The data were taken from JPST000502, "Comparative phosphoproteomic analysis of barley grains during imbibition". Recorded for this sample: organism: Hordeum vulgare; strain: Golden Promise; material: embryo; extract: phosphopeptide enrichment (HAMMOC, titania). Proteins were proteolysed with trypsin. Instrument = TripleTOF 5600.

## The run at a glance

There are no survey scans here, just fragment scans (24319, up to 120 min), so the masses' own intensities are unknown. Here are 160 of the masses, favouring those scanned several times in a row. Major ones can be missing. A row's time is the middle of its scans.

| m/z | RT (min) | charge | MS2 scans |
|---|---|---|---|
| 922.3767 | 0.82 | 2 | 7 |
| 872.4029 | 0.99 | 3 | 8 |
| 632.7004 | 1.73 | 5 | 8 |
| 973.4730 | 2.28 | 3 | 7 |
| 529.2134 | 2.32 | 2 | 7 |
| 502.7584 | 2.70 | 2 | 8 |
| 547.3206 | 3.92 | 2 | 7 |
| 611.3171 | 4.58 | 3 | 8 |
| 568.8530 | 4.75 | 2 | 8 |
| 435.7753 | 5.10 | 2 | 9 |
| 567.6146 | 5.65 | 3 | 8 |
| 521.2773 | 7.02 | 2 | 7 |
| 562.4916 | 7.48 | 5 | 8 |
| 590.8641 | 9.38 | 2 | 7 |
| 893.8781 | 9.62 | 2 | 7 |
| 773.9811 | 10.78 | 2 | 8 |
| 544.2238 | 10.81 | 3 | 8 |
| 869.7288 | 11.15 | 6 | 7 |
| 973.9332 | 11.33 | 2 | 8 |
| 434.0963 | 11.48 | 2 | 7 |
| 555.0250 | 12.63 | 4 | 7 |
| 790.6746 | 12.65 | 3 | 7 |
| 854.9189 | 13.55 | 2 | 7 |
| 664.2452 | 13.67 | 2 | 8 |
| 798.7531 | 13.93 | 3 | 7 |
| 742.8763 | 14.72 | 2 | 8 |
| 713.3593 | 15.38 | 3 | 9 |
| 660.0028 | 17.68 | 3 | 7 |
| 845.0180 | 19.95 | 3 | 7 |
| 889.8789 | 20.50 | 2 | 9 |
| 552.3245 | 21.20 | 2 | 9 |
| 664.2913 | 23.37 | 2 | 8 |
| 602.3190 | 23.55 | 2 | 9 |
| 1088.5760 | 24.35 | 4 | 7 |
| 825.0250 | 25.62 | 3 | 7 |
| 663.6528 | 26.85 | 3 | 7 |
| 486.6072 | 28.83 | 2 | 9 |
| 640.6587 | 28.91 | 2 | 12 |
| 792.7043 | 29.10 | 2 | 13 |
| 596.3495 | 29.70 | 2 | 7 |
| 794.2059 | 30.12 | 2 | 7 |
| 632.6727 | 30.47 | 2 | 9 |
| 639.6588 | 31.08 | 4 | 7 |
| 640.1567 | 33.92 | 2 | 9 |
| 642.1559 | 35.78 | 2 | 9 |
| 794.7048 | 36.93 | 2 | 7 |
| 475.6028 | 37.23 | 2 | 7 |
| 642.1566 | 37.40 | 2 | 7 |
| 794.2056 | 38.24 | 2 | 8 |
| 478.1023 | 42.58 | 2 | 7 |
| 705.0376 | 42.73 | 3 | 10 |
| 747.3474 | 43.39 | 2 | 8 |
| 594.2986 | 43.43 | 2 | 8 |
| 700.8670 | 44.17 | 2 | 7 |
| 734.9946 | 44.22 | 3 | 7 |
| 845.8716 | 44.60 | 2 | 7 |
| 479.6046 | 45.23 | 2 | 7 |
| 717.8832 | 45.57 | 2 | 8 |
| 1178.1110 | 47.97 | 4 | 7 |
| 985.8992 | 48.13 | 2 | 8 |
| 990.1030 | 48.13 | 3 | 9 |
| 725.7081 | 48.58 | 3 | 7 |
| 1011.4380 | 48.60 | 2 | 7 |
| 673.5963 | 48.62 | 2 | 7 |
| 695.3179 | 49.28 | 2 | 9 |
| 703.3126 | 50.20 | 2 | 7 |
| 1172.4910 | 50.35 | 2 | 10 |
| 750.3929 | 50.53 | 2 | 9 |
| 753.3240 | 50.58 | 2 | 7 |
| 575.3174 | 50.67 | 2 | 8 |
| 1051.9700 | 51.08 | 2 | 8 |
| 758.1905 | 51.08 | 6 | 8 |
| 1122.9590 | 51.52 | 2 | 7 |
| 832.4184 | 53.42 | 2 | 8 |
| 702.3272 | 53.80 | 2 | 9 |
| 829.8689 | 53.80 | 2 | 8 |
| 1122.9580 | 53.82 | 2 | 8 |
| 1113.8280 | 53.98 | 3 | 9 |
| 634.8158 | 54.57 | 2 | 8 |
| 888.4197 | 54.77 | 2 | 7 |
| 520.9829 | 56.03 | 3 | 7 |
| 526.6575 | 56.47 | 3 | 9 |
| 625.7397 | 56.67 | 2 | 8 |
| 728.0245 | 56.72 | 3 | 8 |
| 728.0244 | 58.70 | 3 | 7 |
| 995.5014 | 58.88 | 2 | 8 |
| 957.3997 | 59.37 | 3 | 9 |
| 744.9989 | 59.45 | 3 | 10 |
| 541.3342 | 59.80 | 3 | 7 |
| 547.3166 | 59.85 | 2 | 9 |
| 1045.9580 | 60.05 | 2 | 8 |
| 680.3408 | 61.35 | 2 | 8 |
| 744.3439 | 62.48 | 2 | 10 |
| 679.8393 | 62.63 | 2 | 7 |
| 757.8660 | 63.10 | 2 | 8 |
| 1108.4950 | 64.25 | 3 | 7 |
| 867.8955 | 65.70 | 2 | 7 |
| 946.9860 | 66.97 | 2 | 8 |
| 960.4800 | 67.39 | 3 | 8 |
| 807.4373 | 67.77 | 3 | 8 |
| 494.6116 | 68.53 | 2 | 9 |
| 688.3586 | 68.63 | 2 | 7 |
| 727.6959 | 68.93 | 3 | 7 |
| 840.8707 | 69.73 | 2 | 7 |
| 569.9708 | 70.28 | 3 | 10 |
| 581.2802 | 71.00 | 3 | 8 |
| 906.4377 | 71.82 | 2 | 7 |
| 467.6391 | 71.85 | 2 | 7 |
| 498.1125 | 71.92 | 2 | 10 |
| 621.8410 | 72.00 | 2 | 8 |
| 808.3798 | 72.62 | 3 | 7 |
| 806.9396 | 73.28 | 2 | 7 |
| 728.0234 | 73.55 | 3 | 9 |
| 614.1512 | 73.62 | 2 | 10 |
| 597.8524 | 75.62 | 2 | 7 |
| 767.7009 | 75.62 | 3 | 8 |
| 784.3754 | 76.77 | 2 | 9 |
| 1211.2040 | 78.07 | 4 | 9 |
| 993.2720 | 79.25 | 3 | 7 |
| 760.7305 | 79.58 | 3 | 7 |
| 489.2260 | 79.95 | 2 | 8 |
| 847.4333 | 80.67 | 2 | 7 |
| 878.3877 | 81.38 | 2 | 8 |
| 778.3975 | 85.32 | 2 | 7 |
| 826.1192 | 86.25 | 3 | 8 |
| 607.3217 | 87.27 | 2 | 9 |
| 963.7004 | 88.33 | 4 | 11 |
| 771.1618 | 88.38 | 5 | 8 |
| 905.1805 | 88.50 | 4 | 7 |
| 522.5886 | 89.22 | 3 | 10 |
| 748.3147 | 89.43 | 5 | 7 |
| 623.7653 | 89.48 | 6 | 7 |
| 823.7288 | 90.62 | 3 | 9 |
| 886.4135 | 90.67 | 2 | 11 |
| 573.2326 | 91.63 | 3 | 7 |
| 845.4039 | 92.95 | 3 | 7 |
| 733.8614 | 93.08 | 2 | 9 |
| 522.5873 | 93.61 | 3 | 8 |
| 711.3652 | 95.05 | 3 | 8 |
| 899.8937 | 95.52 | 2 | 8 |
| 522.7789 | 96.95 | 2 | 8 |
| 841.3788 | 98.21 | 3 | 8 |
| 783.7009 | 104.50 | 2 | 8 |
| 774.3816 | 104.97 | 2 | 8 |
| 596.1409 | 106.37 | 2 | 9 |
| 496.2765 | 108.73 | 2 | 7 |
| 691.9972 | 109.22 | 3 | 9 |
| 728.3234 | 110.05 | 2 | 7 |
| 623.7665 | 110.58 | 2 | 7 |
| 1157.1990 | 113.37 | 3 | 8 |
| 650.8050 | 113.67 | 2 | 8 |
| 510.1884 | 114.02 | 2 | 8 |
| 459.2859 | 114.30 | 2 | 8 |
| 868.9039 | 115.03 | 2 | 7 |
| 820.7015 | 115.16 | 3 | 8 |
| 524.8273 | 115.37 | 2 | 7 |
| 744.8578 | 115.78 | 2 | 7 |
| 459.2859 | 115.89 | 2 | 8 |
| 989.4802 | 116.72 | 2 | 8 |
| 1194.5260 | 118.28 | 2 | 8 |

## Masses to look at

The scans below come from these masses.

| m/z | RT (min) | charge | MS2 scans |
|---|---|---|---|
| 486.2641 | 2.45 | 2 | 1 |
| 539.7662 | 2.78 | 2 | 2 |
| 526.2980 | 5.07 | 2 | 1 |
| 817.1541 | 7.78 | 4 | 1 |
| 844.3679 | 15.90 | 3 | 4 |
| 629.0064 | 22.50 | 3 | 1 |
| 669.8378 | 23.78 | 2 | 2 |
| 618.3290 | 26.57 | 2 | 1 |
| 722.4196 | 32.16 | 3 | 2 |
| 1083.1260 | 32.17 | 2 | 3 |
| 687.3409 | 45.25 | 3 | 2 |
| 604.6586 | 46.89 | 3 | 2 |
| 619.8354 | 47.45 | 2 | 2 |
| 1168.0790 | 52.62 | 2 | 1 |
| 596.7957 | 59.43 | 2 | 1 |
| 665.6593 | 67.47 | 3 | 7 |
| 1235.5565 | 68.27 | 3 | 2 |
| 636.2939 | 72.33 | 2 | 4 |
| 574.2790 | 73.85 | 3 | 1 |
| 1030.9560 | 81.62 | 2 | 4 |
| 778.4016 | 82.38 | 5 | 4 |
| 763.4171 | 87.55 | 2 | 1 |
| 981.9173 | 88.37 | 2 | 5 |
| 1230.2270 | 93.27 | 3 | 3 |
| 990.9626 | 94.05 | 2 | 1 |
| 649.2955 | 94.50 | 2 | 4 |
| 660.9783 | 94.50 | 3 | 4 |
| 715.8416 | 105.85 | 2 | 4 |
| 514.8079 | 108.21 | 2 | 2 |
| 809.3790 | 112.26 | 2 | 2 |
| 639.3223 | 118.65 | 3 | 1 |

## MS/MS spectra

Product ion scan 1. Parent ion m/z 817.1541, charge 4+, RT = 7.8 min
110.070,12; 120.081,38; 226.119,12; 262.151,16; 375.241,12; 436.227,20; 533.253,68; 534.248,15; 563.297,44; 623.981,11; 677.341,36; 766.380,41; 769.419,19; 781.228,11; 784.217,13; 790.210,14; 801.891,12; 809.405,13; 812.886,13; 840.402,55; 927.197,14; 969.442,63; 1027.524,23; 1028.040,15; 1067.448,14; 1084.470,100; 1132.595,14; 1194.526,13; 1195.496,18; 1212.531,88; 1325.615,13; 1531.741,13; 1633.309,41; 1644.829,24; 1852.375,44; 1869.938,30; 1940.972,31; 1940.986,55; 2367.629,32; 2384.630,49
Putative peptide: HGIQPHVTVYHFDLPQALQDEYNGMLSR (prob. 99%)
Peak annotations:
110.070	imm(H)
120.081	imm(F)
226.119	internal QP
262.151	y(2)
375.241	y(3)
436.227	b(4)
563.297	y(5)
623.981	b(16) 3+
677.341	y(6)
766.380	b(13) 2+
769.419	b(7)
809.405	b(21) 3+
812.886	p-NH3 4+
840.402	y(7)
969.442	y(8)
1027.524	b(18) 2+
1067.448	y(9)-NH3
1084.470	y(9)
1132.595	b(10)
1194.526	y(10)-H2O
1195.496	y(10)-NH3
1212.531	y(10)
1325.615	y(11)
1531.741	b(13)
1644.829	b(14)
1869.938	b(16)
1940.972	b(17)

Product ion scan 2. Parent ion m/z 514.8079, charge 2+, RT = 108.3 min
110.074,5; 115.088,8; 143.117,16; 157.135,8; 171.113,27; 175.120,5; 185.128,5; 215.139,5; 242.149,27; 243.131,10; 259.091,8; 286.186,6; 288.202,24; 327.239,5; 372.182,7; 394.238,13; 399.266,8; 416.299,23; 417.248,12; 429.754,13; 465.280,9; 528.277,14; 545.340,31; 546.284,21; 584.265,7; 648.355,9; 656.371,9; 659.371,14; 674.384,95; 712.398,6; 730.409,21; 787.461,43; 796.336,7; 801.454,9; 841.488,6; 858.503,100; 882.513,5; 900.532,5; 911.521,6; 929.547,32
Putative peptide: VAALEELRK (prob. 99%)
Peak annotations:
143.117	a(2)
157.135	internal AL-CO
171.113	b(2)
185.128	internal AL
242.149	b(3)
259.091	internal EE
286.186	y(2)-NH3
394.238	y(6) 2+
399.266	y(3)-NH3
416.299	y(3)
429.754	y(7) 2+
465.280	y(8) 2+
528.277	internal EELR
545.340	y(4)
656.371	y(5)-H2O
674.384	y(5)
787.461	y(6)
841.488	y(7)-NH3
858.503	y(7)
882.513	b(8)
911.521	y(8)-H2O
929.547	y(8)

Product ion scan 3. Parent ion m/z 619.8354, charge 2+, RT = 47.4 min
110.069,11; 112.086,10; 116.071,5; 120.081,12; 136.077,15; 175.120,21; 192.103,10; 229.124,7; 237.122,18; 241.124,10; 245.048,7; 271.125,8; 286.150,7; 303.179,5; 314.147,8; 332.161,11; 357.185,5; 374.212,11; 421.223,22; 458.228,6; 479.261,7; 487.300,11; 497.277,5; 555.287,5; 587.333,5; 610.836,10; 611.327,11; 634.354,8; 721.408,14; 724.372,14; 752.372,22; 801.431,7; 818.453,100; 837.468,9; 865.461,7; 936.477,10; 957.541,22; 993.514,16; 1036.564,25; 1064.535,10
Putative peptide: YTRPSFLAGAR (prob. 99%)
Peak annotations:
112.086	imm(R-NH3)
120.081	imm(F)
136.077	imm(Y)
175.120	y(1)
237.122	a(2)
286.150	y(3)-NH3
303.179	y(3)
332.161	internal PSF
357.185	y(4)-NH3
374.212	y(4)
421.223	b(3)
479.261	y(9)-NH3 2+
487.300	y(5)
610.836	p-H2O 2+
611.327	p-NH3 2+
721.408	y(7)
752.372	b(6)
801.431	y(8)-NH3
818.453	y(8)
837.468	a(7)
865.461	b(7)
936.477	b(8)
957.541	y(9)-NH3
993.514	b(9)
1036.564	a(10)
1064.535	b(10)

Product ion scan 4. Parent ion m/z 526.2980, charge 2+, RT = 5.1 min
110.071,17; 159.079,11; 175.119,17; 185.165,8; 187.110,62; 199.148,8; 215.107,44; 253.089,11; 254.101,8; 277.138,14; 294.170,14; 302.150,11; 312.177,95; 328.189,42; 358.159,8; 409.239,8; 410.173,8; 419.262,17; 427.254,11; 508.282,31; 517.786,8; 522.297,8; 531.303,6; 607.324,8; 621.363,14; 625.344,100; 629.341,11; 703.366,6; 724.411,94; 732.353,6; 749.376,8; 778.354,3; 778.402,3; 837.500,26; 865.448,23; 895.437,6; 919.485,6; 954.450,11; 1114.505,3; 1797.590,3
Putative peptide: DVLVVVDHR (prob. 99%)
Peak annotations:
110.071	imm(H)
175.119	y(1)
187.110	a(2)
294.170	y(2)-H2O
312.177	y(2)
328.189	b(3)
409.239	b(4)-H2O
410.173	y(3)-NH3
427.254	b(4)
517.786	p-NH3 2+
607.324	y(5)-H2O
625.344	y(5)
724.411	y(6)
837.500	y(7)

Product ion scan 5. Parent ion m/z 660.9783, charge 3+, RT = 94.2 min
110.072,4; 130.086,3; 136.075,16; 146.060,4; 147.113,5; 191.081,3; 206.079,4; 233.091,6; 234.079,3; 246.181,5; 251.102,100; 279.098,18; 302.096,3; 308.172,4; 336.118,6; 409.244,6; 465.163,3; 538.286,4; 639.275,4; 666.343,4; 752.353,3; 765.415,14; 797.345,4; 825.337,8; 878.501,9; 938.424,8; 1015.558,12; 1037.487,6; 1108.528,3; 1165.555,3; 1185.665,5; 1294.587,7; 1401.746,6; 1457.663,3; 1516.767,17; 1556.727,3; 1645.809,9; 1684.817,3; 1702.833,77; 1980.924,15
Putative peptide: DYGEDSEGLHIVQEYVK (prob. 99%)
Peak annotations:
110.072	imm(H)
130.086	y(1)-NH3
136.075	imm(Y)
147.113	y(1)
246.181	y(2)
251.102	a(2)
279.098	b(2)
302.096	internal GED
308.172	internal GLH
336.118	b(3)
409.244	y(3)
465.163	b(4)
538.286	y(4)
666.343	y(5)
765.415	y(6)
878.501	y(7)
1015.558	y(8)
1185.665	y(10)
1401.746	y(12)
1516.767	y(13)
1645.809	y(14)
1684.817	y(15)-H2O
1702.833	y(15)
1980.924	p

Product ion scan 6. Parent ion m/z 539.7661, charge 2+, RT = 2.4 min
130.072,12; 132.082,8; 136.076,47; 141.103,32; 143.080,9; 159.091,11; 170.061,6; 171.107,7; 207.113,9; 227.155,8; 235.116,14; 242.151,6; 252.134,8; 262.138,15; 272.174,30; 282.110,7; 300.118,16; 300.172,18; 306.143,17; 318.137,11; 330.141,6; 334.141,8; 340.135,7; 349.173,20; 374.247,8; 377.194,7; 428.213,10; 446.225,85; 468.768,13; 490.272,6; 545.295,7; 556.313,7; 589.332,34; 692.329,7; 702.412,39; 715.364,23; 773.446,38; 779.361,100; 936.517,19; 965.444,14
Putative peptide: LWSM(ox)VPSDK (prob. 99%)
Peak annotations:
159.091	imm(W)
262.138	y(2)
272.174	a(2)
282.110	internal PSD-H2O
300.118	internal PSD
300.172	b(2)
349.173	y(3)
428.213	y(4)-H2O
446.225	y(4)
545.295	y(5)
692.329	y(6)
715.364	y(7)-CH4SO
779.361	y(7)
965.444	y(8)

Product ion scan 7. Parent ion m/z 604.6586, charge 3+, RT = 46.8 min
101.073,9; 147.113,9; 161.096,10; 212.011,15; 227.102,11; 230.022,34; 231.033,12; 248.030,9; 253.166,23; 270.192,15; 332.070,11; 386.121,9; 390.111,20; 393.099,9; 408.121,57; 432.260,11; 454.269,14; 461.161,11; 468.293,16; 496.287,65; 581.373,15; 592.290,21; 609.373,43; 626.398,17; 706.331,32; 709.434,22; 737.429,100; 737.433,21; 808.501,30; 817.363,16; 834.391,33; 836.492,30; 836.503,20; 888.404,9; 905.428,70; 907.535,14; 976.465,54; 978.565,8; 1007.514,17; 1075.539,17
Putative peptide: LRPEIQVAAQNC(cam)WVK (prob. 99%)
Peak annotations:
147.113	y(1)
227.102	internal PE
253.166	b(2)-NH3
270.192	b(2)
432.260	y(3)
454.269	b(8) 2+
461.161	internal NC(cam)W
468.293	a(4)
496.287	b(4)
581.373	a(5)
592.290	y(4)
609.373	b(5)
706.331	y(5)
709.434	a(6)
737.429	b(6)
808.501	a(7)
817.363	y(6)-NH3
834.391	y(6)
836.503	b(7)
888.404	y(7)-NH3
905.428	y(7)
907.535	b(8)
976.465	y(8)
978.565	b(9)
1075.539	y(9)

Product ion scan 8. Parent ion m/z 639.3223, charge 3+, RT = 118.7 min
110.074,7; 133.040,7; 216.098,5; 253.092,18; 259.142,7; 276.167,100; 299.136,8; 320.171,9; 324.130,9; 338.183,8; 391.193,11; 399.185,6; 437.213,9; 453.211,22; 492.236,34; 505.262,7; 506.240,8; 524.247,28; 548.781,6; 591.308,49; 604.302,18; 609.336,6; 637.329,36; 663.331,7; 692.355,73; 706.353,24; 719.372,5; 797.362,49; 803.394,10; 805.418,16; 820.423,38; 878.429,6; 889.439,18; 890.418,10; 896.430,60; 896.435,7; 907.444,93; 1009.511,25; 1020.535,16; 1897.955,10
Putative peptide: SLHDALC(cam)VLSQTVTDTR (prob. 99%)
Peak annotations:
110.074	imm(H)
216.098	internal SQ
253.092	internal HD
259.142	y(2)-NH3
276.167	y(2)
320.171	b(3)-H2O
324.130	internal HDA
338.183	b(3)
391.193	y(3)
399.185	b(7) 2+
437.213	internal LHDA
453.211	b(4)
492.236	y(4)
505.262	b(9) 2+
506.240	b(5)-H2O
524.247	b(5)
548.781	b(10) 2+
591.308	y(5)
604.302	b(11)-NH3 2+
609.336	a(6)
637.329	b(6)
663.331	b(12) 2+
692.355	y(6)
797.362	b(7)
803.394	y(7)-NH3
820.423	y(7)
878.429	b(8)-H2O
889.439	y(8)-H2O
890.418	y(8)-NH3
896.430	b(8)
907.444	y(8)
1009.511	b(9)
1020.535	y(9)

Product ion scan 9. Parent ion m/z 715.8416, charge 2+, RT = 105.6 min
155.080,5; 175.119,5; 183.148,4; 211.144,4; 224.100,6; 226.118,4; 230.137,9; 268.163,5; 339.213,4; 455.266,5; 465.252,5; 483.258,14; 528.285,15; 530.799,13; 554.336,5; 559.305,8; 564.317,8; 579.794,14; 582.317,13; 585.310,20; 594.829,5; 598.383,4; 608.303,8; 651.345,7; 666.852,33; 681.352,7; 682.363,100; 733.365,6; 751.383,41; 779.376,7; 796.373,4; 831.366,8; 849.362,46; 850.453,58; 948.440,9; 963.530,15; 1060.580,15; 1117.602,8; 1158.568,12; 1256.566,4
Putative peptide: GSAGPLVS(ph)PGPQQR (prob. 99%)
Peak annotations:
155.080	internal GP
175.119	y(1)
183.148	internal PL-CO
211.144	internal PL
226.118	internal PQ
268.163	internal GPL
465.252	b(6)-H2O
483.258	b(6)
528.285	y(4)
530.799	y(10)-H3PO4 2+
559.305	y(11)-H3PO4 2+
564.317	b(7)-H2O
579.794	y(10) 2+
582.317	b(7)
585.310	y(5)
594.829	y(12)-H3PO4 2+
608.303	y(11) 2+
651.345	b(8)-H3PO4
666.852	p-H3PO4 2+
682.363	y(6)
751.383	y(7)-H3PO4
831.366	y(7)-H2O
849.362	y(7)
850.453	y(8)-H3PO4
948.440	y(8)
963.530	y(9)-H3PO4
1060.580	y(10)-H3PO4
1117.602	y(11)-H3PO4
1158.568	y(10)
1256.566	b(13)

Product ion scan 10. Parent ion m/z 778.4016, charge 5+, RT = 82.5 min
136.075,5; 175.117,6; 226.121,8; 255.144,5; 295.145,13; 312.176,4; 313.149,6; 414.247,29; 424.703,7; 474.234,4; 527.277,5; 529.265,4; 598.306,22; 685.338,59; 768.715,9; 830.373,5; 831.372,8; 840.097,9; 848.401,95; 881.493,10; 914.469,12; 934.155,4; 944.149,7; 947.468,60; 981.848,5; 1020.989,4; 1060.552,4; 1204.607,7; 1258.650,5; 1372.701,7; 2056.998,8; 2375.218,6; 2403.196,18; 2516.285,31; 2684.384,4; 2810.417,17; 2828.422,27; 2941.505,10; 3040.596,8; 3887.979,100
Putative peptide: IFEQRAAMIESGEGIDW(kyn)AVAEALAFAALIVEGNHVR (prob. 25%)
Peak annotations:
175.117	y(1)
474.234	b(8) 2+
947.468	b(8)
1060.552	b(9)
1204.607	y(23)-H2O 2+
2810.417	y(27)-H2O
2828.422	y(27)
2941.505	y(28)

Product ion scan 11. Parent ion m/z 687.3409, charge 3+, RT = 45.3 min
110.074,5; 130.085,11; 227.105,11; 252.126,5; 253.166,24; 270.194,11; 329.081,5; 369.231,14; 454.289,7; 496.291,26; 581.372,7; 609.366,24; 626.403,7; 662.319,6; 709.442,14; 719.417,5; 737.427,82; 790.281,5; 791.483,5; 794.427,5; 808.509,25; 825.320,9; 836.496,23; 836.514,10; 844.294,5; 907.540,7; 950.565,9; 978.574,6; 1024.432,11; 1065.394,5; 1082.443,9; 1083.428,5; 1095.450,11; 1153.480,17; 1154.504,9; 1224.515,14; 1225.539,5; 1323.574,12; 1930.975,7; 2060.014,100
Relative to scan 7, this peptide measures about 248.05 Da heavier. The peaks in common include scan 7's b(2), b(4), b(5), b(6), b(7), b(8) and b(9). Shifted by that mass: that scan's y(6) to 1082.443, y(7) to 1153.480, y(8) to 1224.515, y(9) to 1323.574.
Putative peptide: LRPEIQVAAQNC(gsh)WVK (prob. 85%)
Peak annotations:
130.085	y(1)-NH3
227.105	internal PE
253.166	b(2)-NH3
270.194	b(2)
496.291	b(4)
609.366	b(5)
719.417	b(6)-H2O
737.427	b(6)
808.509	a(7)
836.496	b(7)
907.540	b(8)
978.574	b(9)
1065.394	y(6)-NH3
1082.443	y(6)
1153.480	y(7)
1224.515	y(8)
1323.574	y(9)
2060.014	p

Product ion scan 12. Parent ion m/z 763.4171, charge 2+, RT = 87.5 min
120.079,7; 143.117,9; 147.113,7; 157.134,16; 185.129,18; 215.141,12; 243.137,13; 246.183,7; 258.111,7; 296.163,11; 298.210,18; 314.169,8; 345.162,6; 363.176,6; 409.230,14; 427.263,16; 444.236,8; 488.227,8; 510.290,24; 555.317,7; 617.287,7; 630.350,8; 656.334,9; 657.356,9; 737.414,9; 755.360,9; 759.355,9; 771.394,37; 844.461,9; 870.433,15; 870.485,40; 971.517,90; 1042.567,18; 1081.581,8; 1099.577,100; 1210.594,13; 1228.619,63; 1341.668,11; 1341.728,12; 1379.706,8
Putative peptide: LALEGATVNFTYVK (prob. 99%)
Peak annotations:
120.079	imm(F)
147.113	y(1)
157.134	a(2)
185.129	b(2)
246.183	y(2)
296.163	internal ALE-H2O
298.210	b(3)
314.169	internal ALE
427.263	b(4)
510.290	y(4)
555.317	b(6)
657.356	y(5)
737.414	b(8)-H2O
771.394	y(6)
870.485	y(7)
971.517	y(8)
1042.567	y(9)
1081.581	y(10)-H2O
1099.577	y(10)
1210.594	y(11)-H2O
1228.619	y(11)
1341.728	y(12)
1379.706	b(13)

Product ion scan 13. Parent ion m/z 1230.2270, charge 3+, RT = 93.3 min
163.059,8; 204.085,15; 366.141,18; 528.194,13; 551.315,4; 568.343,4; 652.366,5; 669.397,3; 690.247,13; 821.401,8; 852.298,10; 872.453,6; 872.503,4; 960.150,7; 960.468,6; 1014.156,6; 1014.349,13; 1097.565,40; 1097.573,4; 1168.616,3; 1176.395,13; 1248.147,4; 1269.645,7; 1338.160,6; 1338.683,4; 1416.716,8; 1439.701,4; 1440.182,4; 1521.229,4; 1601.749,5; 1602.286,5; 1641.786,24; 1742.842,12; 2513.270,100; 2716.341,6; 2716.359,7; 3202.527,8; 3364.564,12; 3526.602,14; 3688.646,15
Putative peptide: VAVAN(HexNAc2Hex6)ITPGSMTAPYLNTQSFK (prob. 90%)
Peak annotations:
204.085	HexNAc oxonium
366.141	HexHexNAc oxonium
528.194	Hex2HexNAc oxonium
551.315	b(6)-NH3
568.343	b(6)
652.366	b(7)-NH3
669.397	b(7)
821.401	y(15) 2+
960.150	Y3 3+
1014.156	Y4 3+
1097.565	y(9)
1168.616	y(10)
1269.645	y(11)
1439.701	Y3 2+
1601.749	Y5 2+
1641.786	y(15)
1742.842	y(16)
2513.270	Y1
2716.341	Y2
3202.527	Y5
3688.646	p

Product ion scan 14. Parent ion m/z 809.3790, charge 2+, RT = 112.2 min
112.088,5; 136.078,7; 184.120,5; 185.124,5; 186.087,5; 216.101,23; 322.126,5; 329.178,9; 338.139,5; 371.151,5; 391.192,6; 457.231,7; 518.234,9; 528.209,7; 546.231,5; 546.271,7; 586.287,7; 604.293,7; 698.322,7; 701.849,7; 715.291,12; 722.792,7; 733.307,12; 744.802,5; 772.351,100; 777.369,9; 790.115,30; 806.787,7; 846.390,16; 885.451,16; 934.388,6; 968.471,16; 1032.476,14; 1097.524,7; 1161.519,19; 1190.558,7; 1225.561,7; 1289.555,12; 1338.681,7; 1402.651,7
Putative peptide: SQLQEM(ox)IPEQQDR (prob. 99%)
Peak annotations:
112.088	imm(R-NH3)
216.101	b(2)
329.178	b(3)
546.271	y(4)
586.287	b(5)
701.849	y(11) 2+
733.307	b(6)
772.351	y(6)
846.390	b(7)
885.451	y(7)
1032.476	y(8)
1097.524	y(9)-CH4SO
1161.519	y(9)
1289.555	y(10)
1402.651	y(11)

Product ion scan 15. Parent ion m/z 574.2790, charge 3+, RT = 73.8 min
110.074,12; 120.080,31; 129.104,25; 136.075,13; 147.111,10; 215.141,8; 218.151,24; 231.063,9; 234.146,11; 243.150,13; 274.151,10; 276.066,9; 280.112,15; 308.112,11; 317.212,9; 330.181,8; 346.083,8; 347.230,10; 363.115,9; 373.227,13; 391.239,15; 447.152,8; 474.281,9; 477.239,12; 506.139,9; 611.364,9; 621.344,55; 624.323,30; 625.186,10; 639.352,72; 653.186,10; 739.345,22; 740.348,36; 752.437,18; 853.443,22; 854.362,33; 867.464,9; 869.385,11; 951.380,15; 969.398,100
Putative peptide: KYVFTIDDDC(cam)FVAK (prob. 99%)
Peak annotations:
120.080	imm(F)
129.104	y(1)-H2O
136.075	imm(Y)
147.111	y(1)
215.141	internal TI
218.151	y(2)
231.063	internal DD
274.151	b(2)-H2O
276.066	internal DC(cam)
317.212	y(3)
373.227	b(3)-H2O
391.239	b(3)
477.239	internal FTID
621.344	b(5)-H2O
624.323	y(5)
639.352	b(5)
739.345	y(6)
752.437	b(6)
854.362	y(7)
867.464	b(7)
951.380	y(8)-H2O
969.398	y(8)

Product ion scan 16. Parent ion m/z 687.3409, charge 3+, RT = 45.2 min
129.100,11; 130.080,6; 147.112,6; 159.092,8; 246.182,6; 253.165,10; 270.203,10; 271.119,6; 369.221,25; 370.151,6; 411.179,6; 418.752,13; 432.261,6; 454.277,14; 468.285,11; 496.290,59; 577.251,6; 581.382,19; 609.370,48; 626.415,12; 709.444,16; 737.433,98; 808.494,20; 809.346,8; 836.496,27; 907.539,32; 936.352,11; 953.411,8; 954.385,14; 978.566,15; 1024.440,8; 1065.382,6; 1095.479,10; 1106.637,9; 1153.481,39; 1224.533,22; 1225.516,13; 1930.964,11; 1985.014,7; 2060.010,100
Same precursor as scan 11 and at about the same time. Shared peaks include that scan's b(4), b(5), b(6), b(7), b(8), b(9), y(7) and y(8).
Putative peptide: LRPEIQVAAQNC(gsh)WVK (prob. 90%)
Peak annotations:
147.112	y(1)
159.092	imm(W)
246.182	y(2)
253.165	b(2)-NH3
369.221	b(6) 2+
418.752	b(7) 2+
432.261	y(3)
454.277	b(8) 2+
496.290	b(4)
577.251	y(7) 2+
581.382	a(5)
609.370	b(5)
737.433	b(6)
836.496	b(7)
907.539	b(8)
954.385	y(5)
978.566	b(9)
1106.637	b(10)
1153.481	y(7)
1224.533	y(8)
2060.010	p

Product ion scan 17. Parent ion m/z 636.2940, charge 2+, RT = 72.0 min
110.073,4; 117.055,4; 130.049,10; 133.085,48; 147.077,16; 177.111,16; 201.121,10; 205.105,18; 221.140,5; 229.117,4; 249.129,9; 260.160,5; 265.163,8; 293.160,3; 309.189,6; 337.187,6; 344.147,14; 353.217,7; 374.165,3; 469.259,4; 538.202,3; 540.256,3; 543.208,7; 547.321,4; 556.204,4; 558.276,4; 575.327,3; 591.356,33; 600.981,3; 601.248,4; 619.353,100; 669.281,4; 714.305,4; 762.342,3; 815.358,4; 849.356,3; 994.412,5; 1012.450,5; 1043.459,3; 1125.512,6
Putative peptide: DLDITGM(ox)SYIQ (prob. 99%)
Peak annotations:
130.049	y(1)-NH3
147.077	y(1)
201.121	a(2)
229.117	b(2)
260.160	y(2)
344.147	b(3)
540.256	b(5)-H2O
558.276	b(5)
714.305	y(6)
762.342	b(7)
815.358	y(7)
849.356	b(8)
994.412	b(9)-H2O
1043.459	y(9)
1125.512	b(10)

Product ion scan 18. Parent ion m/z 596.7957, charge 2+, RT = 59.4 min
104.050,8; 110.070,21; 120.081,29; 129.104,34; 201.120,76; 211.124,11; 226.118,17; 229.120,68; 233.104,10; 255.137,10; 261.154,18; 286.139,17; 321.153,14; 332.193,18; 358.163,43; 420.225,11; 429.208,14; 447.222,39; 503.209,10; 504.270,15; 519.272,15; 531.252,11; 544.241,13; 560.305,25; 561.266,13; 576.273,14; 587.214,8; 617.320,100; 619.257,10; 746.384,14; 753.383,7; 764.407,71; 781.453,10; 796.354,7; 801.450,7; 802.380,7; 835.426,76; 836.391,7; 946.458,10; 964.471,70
Putative peptide: DLEAFGIDANK (prob. 99%)
Peak annotations:
120.081	imm(F)
129.104	y(1)-H2O
201.120	a(2)
229.120	b(2)
261.154	y(2)
286.139	internal GID
332.193	y(3)
358.163	b(3)
429.208	y(4)-H2O
447.222	y(4)
560.305	y(5)
576.273	b(5)
617.320	y(6)
746.384	b(7)
764.407	y(7)
835.426	y(8)
946.458	y(9)-H2O
964.471	y(9)

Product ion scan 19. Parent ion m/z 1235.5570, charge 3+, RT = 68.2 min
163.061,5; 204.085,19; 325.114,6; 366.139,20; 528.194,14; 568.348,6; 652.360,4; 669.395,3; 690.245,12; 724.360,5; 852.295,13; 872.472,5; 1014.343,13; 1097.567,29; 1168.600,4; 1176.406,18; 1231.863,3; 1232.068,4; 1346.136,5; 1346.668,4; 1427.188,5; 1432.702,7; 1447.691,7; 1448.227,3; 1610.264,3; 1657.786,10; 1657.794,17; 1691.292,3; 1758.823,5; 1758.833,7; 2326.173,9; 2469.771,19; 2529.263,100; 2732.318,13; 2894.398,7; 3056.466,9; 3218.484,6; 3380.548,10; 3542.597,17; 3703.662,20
Putative peptide: VAVAN(HexNAc2Hex6)ITPGSM(ox)TAPYLNTQSFK (prob. 90%)
Peak annotations:
204.085	HexNAc oxonium
366.139	HexHexNAc oxonium
528.194	Hex2HexNAc oxonium
568.348	b(6)
652.360	b(7)-NH3
669.395	b(7)
724.360	y(6)
1097.567	y(9)
1168.600	y(10)
1447.691	Y3 2+
1657.786	y(15)
1758.833	y(16)
2326.173	Y0
2529.263	Y1
2732.318	Y2
2894.398	Y3
3056.466	Y4
3218.484	Y5

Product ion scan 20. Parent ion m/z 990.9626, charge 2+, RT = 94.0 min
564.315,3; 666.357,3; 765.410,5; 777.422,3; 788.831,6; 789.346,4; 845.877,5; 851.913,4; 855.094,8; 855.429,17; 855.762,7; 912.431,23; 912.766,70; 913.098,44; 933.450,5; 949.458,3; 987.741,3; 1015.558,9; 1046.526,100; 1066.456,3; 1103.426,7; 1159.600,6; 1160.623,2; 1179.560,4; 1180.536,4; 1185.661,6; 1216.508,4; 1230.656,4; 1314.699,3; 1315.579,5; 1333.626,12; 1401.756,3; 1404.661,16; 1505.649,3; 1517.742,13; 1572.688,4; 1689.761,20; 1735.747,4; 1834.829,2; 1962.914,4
The same neutral mass as scan 5, in a different charge state and at about the same time. Recurring here: that scan's y(5), y(6), y(8), y(10) and y(12).
Putative peptide: DYGEDSEGLHIVQEYVK (prob. 90%)
Peak annotations:
666.357	y(5)
765.410	y(6)
851.913	y(15) 2+
933.450	y(16) 2+
1015.558	y(8)
1103.426	b(10)
1185.661	y(10)
1216.508	b(11)
1314.699	y(11)
1315.579	b(12)
1401.756	y(12)
1572.688	b(14)
1735.747	b(15)
1834.829	b(16)

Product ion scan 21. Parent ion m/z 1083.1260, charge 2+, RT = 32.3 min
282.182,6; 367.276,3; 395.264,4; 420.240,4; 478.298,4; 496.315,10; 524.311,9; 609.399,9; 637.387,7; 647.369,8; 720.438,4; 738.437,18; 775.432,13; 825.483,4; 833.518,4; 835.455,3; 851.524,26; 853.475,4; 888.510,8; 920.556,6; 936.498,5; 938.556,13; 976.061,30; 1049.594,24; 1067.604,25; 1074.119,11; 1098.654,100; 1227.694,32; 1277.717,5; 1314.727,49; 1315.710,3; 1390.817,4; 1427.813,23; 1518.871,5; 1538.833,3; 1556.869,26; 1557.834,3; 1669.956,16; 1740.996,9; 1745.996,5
Putative peptide: LTPLAIELSEPIIQGGLTTAK (prob. 99%)
Peak annotations:
282.182	internal PLA
395.264	internal PLAI
420.240	y(4)
478.298	b(5)-H2O
496.315	b(5)
524.311	internal PLAIE
609.399	b(6)
647.369	y(7)
720.438	b(7)-H2O
738.437	b(7)
775.432	y(8)
833.518	b(8)-H2O
851.524	b(8)
888.510	y(9)
920.556	b(9)-H2O
938.556	b(9)
976.061	y(19) 2+
1049.594	b(10)-H2O
1067.604	b(10)
1074.119	p-H2O 2+
1098.654	y(11)
1227.694	y(12)
1277.717	b(12)
1314.727	y(13)
1390.817	b(13)
1427.813	y(14)
1518.871	b(14)
1538.833	y(15)-H2O
1556.869	y(15)
1669.956	y(16)
1740.996	y(17)
1745.996	b(17)

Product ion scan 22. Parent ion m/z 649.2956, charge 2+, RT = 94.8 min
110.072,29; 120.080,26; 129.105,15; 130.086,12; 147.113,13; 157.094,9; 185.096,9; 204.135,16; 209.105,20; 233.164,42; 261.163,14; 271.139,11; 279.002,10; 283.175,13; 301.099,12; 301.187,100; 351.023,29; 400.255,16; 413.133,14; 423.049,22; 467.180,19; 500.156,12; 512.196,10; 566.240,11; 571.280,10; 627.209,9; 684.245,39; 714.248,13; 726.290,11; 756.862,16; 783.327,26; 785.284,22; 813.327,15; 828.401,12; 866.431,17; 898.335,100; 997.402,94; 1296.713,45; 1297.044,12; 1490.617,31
Putative peptide: (ac)-AASC(cam)HDVDVPGK (prob. 99%)
Peak annotations:
110.072	imm(H)
130.086	y(1)-NH3
147.113	y(1)
157.094	a(2)
185.096	b(2)
204.135	y(2)
283.175	y(3)-H2O
301.187	y(3)
400.255	y(4)
500.156	internal SC(cam)HD
512.196	internal C(cam)HDV
684.245	b(6)
866.431	y(8)
898.335	b(8)
997.402	b(9)

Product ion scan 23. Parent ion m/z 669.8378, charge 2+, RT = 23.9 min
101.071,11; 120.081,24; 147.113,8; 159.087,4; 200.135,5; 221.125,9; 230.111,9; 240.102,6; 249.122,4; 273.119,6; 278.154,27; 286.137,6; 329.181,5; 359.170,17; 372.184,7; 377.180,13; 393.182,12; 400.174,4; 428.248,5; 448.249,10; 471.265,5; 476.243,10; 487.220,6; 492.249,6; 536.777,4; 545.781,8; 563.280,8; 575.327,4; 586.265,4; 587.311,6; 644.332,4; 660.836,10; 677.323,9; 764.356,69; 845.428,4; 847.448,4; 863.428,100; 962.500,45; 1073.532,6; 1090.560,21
Putative peptide: KAFESNAVDVMK (prob. 98%)
Peak annotations:
120.081	imm(F)
147.113	y(1)
200.135	b(2)
273.119	internal SNA
278.154	y(2)
286.137	internal AVD
372.184	internal SNAV
476.243	b(4)
492.249	y(4)
563.280	b(5)
644.332	y(6)-H2O
660.836	p-H2O 2+
677.323	b(6)
845.428	y(8)-H2O
863.428	y(8)

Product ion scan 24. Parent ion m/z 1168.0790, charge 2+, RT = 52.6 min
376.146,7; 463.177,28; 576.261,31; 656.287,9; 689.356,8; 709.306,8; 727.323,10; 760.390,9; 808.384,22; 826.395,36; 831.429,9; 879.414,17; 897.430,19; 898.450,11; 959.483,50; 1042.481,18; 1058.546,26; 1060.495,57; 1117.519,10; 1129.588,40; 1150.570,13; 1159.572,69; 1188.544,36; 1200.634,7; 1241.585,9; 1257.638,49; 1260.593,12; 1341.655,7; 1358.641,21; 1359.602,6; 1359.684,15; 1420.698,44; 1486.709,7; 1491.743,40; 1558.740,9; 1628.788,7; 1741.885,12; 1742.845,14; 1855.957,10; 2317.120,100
Putative peptide: SINPDEAVAYGAAVQAAILC(cam)GDK picked at isotope +2 (prob. 98%)
Peak annotations:
656.287	b(6)
709.306	b(7)-H2O
727.323	b(7)
808.384	b(8)-H2O
826.395	b(8)
879.414	b(9)-H2O
897.430	b(9)
1042.481	b(10)-H2O
1060.495	b(10)
1117.519	b(11)
1188.544	b(12)
1241.585	b(13)-H2O
1358.641	b(14)
1486.709	b(15)
1628.788	b(17)
1741.885	b(18)

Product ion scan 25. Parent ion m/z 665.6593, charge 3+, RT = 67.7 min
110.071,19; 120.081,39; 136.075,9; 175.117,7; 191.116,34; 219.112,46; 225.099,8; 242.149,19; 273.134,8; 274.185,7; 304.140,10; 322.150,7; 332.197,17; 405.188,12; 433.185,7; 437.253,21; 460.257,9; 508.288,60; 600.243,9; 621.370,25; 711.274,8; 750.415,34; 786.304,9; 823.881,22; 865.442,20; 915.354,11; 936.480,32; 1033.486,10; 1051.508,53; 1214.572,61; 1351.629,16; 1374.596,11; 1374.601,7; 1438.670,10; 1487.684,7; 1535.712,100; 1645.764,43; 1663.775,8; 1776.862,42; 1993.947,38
Putative peptide: AFLQPSHYDADEIAYVR (prob. 99%)
Peak annotations:
110.071	imm(H)
120.081	imm(F)
136.075	imm(Y)
175.117	y(1)
191.116	a(2)
219.112	b(2)
225.099	internal SH
242.149	internal LQ
274.185	y(2)
304.140	internal PSH-H2O
322.150	internal PSH
332.197	b(3)
437.253	y(3)
460.257	b(4)
508.288	y(4)
600.243	internal PSHYD
621.370	y(5)
750.415	y(6)
823.881	y(14)-NH3 2+
865.442	y(7)
936.480	y(8)
1051.508	y(9)
1214.572	y(10)
1351.629	y(11)
1374.596	b(12)
1438.670	y(12)
1487.684	b(13)
1535.712	y(13)
1645.764	y(14)-H2O
1663.775	y(14)
1776.862	y(15)

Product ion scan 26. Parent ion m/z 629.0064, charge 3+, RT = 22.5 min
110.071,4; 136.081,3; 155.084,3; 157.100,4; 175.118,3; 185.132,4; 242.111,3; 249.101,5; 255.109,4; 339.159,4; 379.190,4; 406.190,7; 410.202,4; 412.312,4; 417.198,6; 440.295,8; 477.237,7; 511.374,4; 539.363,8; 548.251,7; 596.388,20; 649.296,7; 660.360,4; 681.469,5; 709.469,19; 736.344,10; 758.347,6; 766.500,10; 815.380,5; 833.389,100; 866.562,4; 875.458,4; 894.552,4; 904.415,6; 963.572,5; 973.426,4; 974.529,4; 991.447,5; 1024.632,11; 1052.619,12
Putative peptide: RVALVGLGQSAPSTAAAC(cam)R (prob. 99%)
Peak annotations:
175.118	y(1)
406.190	y(3)
417.198	y(8) 2+
440.295	b(4)
539.363	b(5)
548.251	y(5)
596.388	b(6)
649.296	y(6)
660.360	b(14)-H2O 2+
681.469	a(7)
709.469	b(7)
736.344	y(7)
766.500	b(8)
815.380	y(8)-H2O
833.389	y(8)
894.552	b(9)
904.415	y(9)
963.572	b(10)-H2O
991.447	y(10)
1052.619	b(11)

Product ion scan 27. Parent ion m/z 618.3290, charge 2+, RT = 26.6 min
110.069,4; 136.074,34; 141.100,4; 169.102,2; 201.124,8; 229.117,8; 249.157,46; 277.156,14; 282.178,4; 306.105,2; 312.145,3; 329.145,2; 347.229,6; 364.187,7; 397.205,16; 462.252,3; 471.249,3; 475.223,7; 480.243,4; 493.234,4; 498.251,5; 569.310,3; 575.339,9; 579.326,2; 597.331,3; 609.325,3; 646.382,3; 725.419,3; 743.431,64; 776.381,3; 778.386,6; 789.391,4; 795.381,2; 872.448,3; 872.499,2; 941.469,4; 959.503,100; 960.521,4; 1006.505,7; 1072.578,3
Putative peptide: YLSEPALDTVK (prob. 50%); else YLSEPAIDTVK (prob. 50%)
The I/L forms fit the peaks equally well.
Peak annotations for the leading candidate:
136.074	imm(Y)
201.124	internal LS
229.117	internal LD
249.157	a(2)
277.156	b(2)
347.229	y(3)
364.187	b(3)
462.252	y(4)
471.249	y(9)-H2O 2+
475.223	b(4)-H2O
493.234	b(4)
575.339	y(5)
609.325	p-H2O 2+
646.382	y(6)
725.419	y(7)-H2O
743.431	y(7)
959.503	y(9)
1072.578	y(10)

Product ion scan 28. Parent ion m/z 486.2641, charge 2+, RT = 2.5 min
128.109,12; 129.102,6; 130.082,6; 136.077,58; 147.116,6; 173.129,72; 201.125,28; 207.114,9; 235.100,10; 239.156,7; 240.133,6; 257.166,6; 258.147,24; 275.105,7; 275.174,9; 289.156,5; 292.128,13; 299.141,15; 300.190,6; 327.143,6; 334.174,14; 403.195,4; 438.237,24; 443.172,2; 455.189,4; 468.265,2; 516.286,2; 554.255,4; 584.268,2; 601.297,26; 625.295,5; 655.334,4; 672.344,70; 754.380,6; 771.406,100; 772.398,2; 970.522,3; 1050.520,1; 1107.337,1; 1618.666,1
Putative peptide: SLVAYYQK (prob. 99%)
Peak annotations:
129.102	y(1)-H2O
136.077	imm(Y)
173.129	a(2)
201.125	b(2)
258.147	y(2)-NH3
275.174	y(2)
292.128	internal YQ
300.190	b(3)
438.237	y(3)
516.286	b(5)-H2O
584.268	y(4)-NH3
601.297	y(4)
672.344	y(5)
754.380	y(6)-NH3
771.406	y(6)

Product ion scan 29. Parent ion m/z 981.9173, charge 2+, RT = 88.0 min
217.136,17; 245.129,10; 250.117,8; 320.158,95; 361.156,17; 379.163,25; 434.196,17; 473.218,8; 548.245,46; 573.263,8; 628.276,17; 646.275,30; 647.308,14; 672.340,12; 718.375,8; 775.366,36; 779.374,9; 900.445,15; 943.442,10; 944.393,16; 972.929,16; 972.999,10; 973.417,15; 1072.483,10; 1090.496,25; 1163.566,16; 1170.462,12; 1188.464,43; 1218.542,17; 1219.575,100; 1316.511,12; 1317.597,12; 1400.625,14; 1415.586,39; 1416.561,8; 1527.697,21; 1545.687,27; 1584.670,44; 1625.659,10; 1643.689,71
Putative peptide: YSQPST(ph)PPSYGAVGGNPFG (prob. 55%); else YSQPS(ph)TPPSYGAVGGNPFG (prob. 25%)
Too few site-determining ions to place the modification firmly.
Peak annotations for the leading candidate:
245.129	internal PF
320.158	y(3)
361.156	b(3)-H2O
379.163	b(3)
434.196	y(4)
548.245	y(6)
573.263	internal PPSYGA
646.275	b(6)-H3PO4
647.308	y(7)
775.366	y(9)
972.929	p-H2O 2+
973.417	p-NH3 2+
1090.496	b(10)-H3PO4
1170.462	b(10)-H2O
1188.464	b(10)
1218.542	b(12)-H3PO4
1219.575	y(13)
1316.511	b(12)
1317.597	b(13)-H3PO4
1415.586	b(13)
1545.687	b(16)-H3PO4
1584.670	y(16)
1625.659	b(16)-H2O
1643.689	b(16)

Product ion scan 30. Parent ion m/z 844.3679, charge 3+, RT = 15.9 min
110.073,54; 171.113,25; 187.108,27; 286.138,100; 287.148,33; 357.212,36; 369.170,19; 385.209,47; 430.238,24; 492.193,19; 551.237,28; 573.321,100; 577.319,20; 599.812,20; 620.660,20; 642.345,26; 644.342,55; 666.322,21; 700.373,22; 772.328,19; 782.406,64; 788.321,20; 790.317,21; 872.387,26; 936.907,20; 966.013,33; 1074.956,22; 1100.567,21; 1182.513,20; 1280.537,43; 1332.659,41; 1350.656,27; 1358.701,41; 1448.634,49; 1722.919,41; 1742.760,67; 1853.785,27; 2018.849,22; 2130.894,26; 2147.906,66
Putative peptide: GLDVEM(ox)ESGDADVNAGSKS(ph)PDTLK (prob. 85%)
Peak annotations:
171.113	b(2)
286.138	b(3)
357.212	a(4)
385.209	b(4)
573.321	y(5)
642.345	y(6)-H3PO4
772.328	b(7)-H2O
790.317	b(7)
1853.785	y(18)-NH3

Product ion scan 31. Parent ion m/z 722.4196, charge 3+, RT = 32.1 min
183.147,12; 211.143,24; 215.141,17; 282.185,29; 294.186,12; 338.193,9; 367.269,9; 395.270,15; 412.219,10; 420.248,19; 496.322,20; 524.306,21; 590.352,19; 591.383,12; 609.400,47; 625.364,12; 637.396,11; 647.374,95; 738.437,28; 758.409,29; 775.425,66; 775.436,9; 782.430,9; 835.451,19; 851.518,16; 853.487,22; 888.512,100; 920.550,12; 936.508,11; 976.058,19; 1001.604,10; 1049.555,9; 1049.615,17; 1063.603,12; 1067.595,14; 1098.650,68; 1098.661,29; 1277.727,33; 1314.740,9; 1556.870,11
The same neutral mass as scan 21, in a different charge state and at about the same time. Recurring here: that scan's y(4), y(7), y(8), y(9), y(11), y(13), y(15) and y(19) 2+.
Putative peptide: LTPLAIELSEPIIQGGLTTAK (prob. 99%)
Peak annotations:
211.143	internal PL
215.141	b(2)
294.186	b(3)-H2O
420.248	y(4)
496.322	b(5)
524.306	internal PLAIE
590.352	y(6)
591.383	b(6)-H2O
609.400	b(6)
637.396	internal PLAIEL
647.374	y(7)
738.437	b(7)
758.409	y(8)-NH3
775.425	y(8)
851.518	b(8)
888.512	y(9)
920.550	b(9)-H2O
976.058	y(19) 2+
1001.604	y(10)
1067.595	b(10)
1098.650	y(11)
1277.727	b(12)
1314.740	y(13)
1556.870	y(15)

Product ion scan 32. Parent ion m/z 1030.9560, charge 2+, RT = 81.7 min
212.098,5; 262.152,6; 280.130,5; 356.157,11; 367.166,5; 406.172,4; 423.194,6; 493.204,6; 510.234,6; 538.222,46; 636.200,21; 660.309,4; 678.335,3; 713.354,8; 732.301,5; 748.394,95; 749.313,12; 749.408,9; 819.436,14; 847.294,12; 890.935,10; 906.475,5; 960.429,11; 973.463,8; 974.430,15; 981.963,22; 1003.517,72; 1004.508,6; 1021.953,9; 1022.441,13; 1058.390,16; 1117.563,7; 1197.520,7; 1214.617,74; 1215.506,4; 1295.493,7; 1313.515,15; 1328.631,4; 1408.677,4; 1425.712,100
Putative peptide: (ac)-AS(ph)PSGNPNPNPSAPFELSR (prob. 90%); else (ac)-ASPS(ph)GNPNPNPSAPFELSR (prob. 5%)
Too few site-determining ions to place the modification firmly.
Peak annotations for the leading candidate:
262.152	y(2)
280.130	b(3)-H3PO4
356.157	internal PSGN
367.166	b(4)-H3PO4
538.222	b(6)-H3PO4
636.200	b(6)
713.354	y(13) 2+
748.394	y(6)
749.313	b(8)-H3PO4
819.436	y(7)
847.294	b(8)
890.935	y(17) 2+
906.475	y(8)
960.429	b(10)-H3PO4
974.430	y(18) 2+
981.963	p-H3PO4 2+
1003.517	y(9)
1021.953	p-H2O 2+
1022.441	p-NH3 2+
1058.390	b(10)
1117.563	y(10)
1214.617	y(11)
1295.493	b(13)-H2O
1313.515	b(13)
1408.677	y(13)-NH3
1425.712	y(13)

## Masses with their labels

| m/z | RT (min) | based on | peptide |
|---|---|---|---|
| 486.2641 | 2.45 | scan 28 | SLVAYYQK |
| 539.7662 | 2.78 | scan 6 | LWSM(ox)VPSDK |
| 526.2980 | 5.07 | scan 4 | DVLVVVDHR |
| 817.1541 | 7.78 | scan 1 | HGIQPHVTVYHFDLPQALQDEYNGMLSR |
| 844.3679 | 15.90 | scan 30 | GLDVEM(ox)ESGDADVNAGSKS(ph)PDTLK |
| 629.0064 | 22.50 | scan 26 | RVALVGLGQSAPSTAAAC(cam)R |
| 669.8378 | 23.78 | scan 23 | KAFESNAVDVMK |
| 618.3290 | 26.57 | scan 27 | YLSEPALDTVK (I or L uncertain) |
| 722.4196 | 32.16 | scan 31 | LTPLAIELSEPIIQGGLTTAK |
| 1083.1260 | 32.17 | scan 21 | LTPLAIELSEPIIQGGLTTAK |
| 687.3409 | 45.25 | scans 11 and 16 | LRPEIQVAAQNC(gsh)WVK |
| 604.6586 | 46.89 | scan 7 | LRPEIQVAAQNC(cam)WVK |
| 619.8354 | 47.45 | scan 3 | YTRPSFLAGAR |
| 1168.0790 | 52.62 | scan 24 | SINPDEAVAYGAAVQAAILC(cam)GDK picked at isotope +2 |
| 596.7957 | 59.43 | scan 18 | DLEAFGIDANK |
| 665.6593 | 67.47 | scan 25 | AFLQPSHYDADEIAYVR |
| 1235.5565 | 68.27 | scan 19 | VAVAN(HexNAc2Hex6)ITPGSM(ox)TAPYLNTQSFK |
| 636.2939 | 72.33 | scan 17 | DLDITGM(ox)SYIQ |
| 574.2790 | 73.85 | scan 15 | KYVFTIDDDC(cam)FVAK |
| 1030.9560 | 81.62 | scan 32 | (ac)-AS(ph)PSGNPNPNPSAPFELSR (site uncertain) |
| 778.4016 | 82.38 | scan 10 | IFEQRAAMIESGEGIDW(kyn)AVAEALAFAALIVEGNHVR (only a guess) |
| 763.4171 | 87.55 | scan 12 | LALEGATVNFTYVK |
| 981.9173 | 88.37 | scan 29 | YSQPST(ph)PPSYGAVGGNPFG (uncertain) |
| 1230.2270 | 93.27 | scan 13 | VAVAN(HexNAc2Hex6)ITPGSMTAPYLNTQSFK |
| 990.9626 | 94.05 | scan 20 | DYGEDSEGLHIVQEYVK |
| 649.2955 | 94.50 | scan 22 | (ac)-AASC(cam)HDVDVPGK |
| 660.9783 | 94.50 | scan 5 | DYGEDSEGLHIVQEYVK |
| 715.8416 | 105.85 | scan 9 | GSAGPLVS(ph)PGPQQR |
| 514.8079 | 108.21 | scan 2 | VAALEELRK |
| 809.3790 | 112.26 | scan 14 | SQLQEM(ox)IPEQQDR |
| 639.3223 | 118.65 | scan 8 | SLHDALC(cam)VLSQTVTDTR |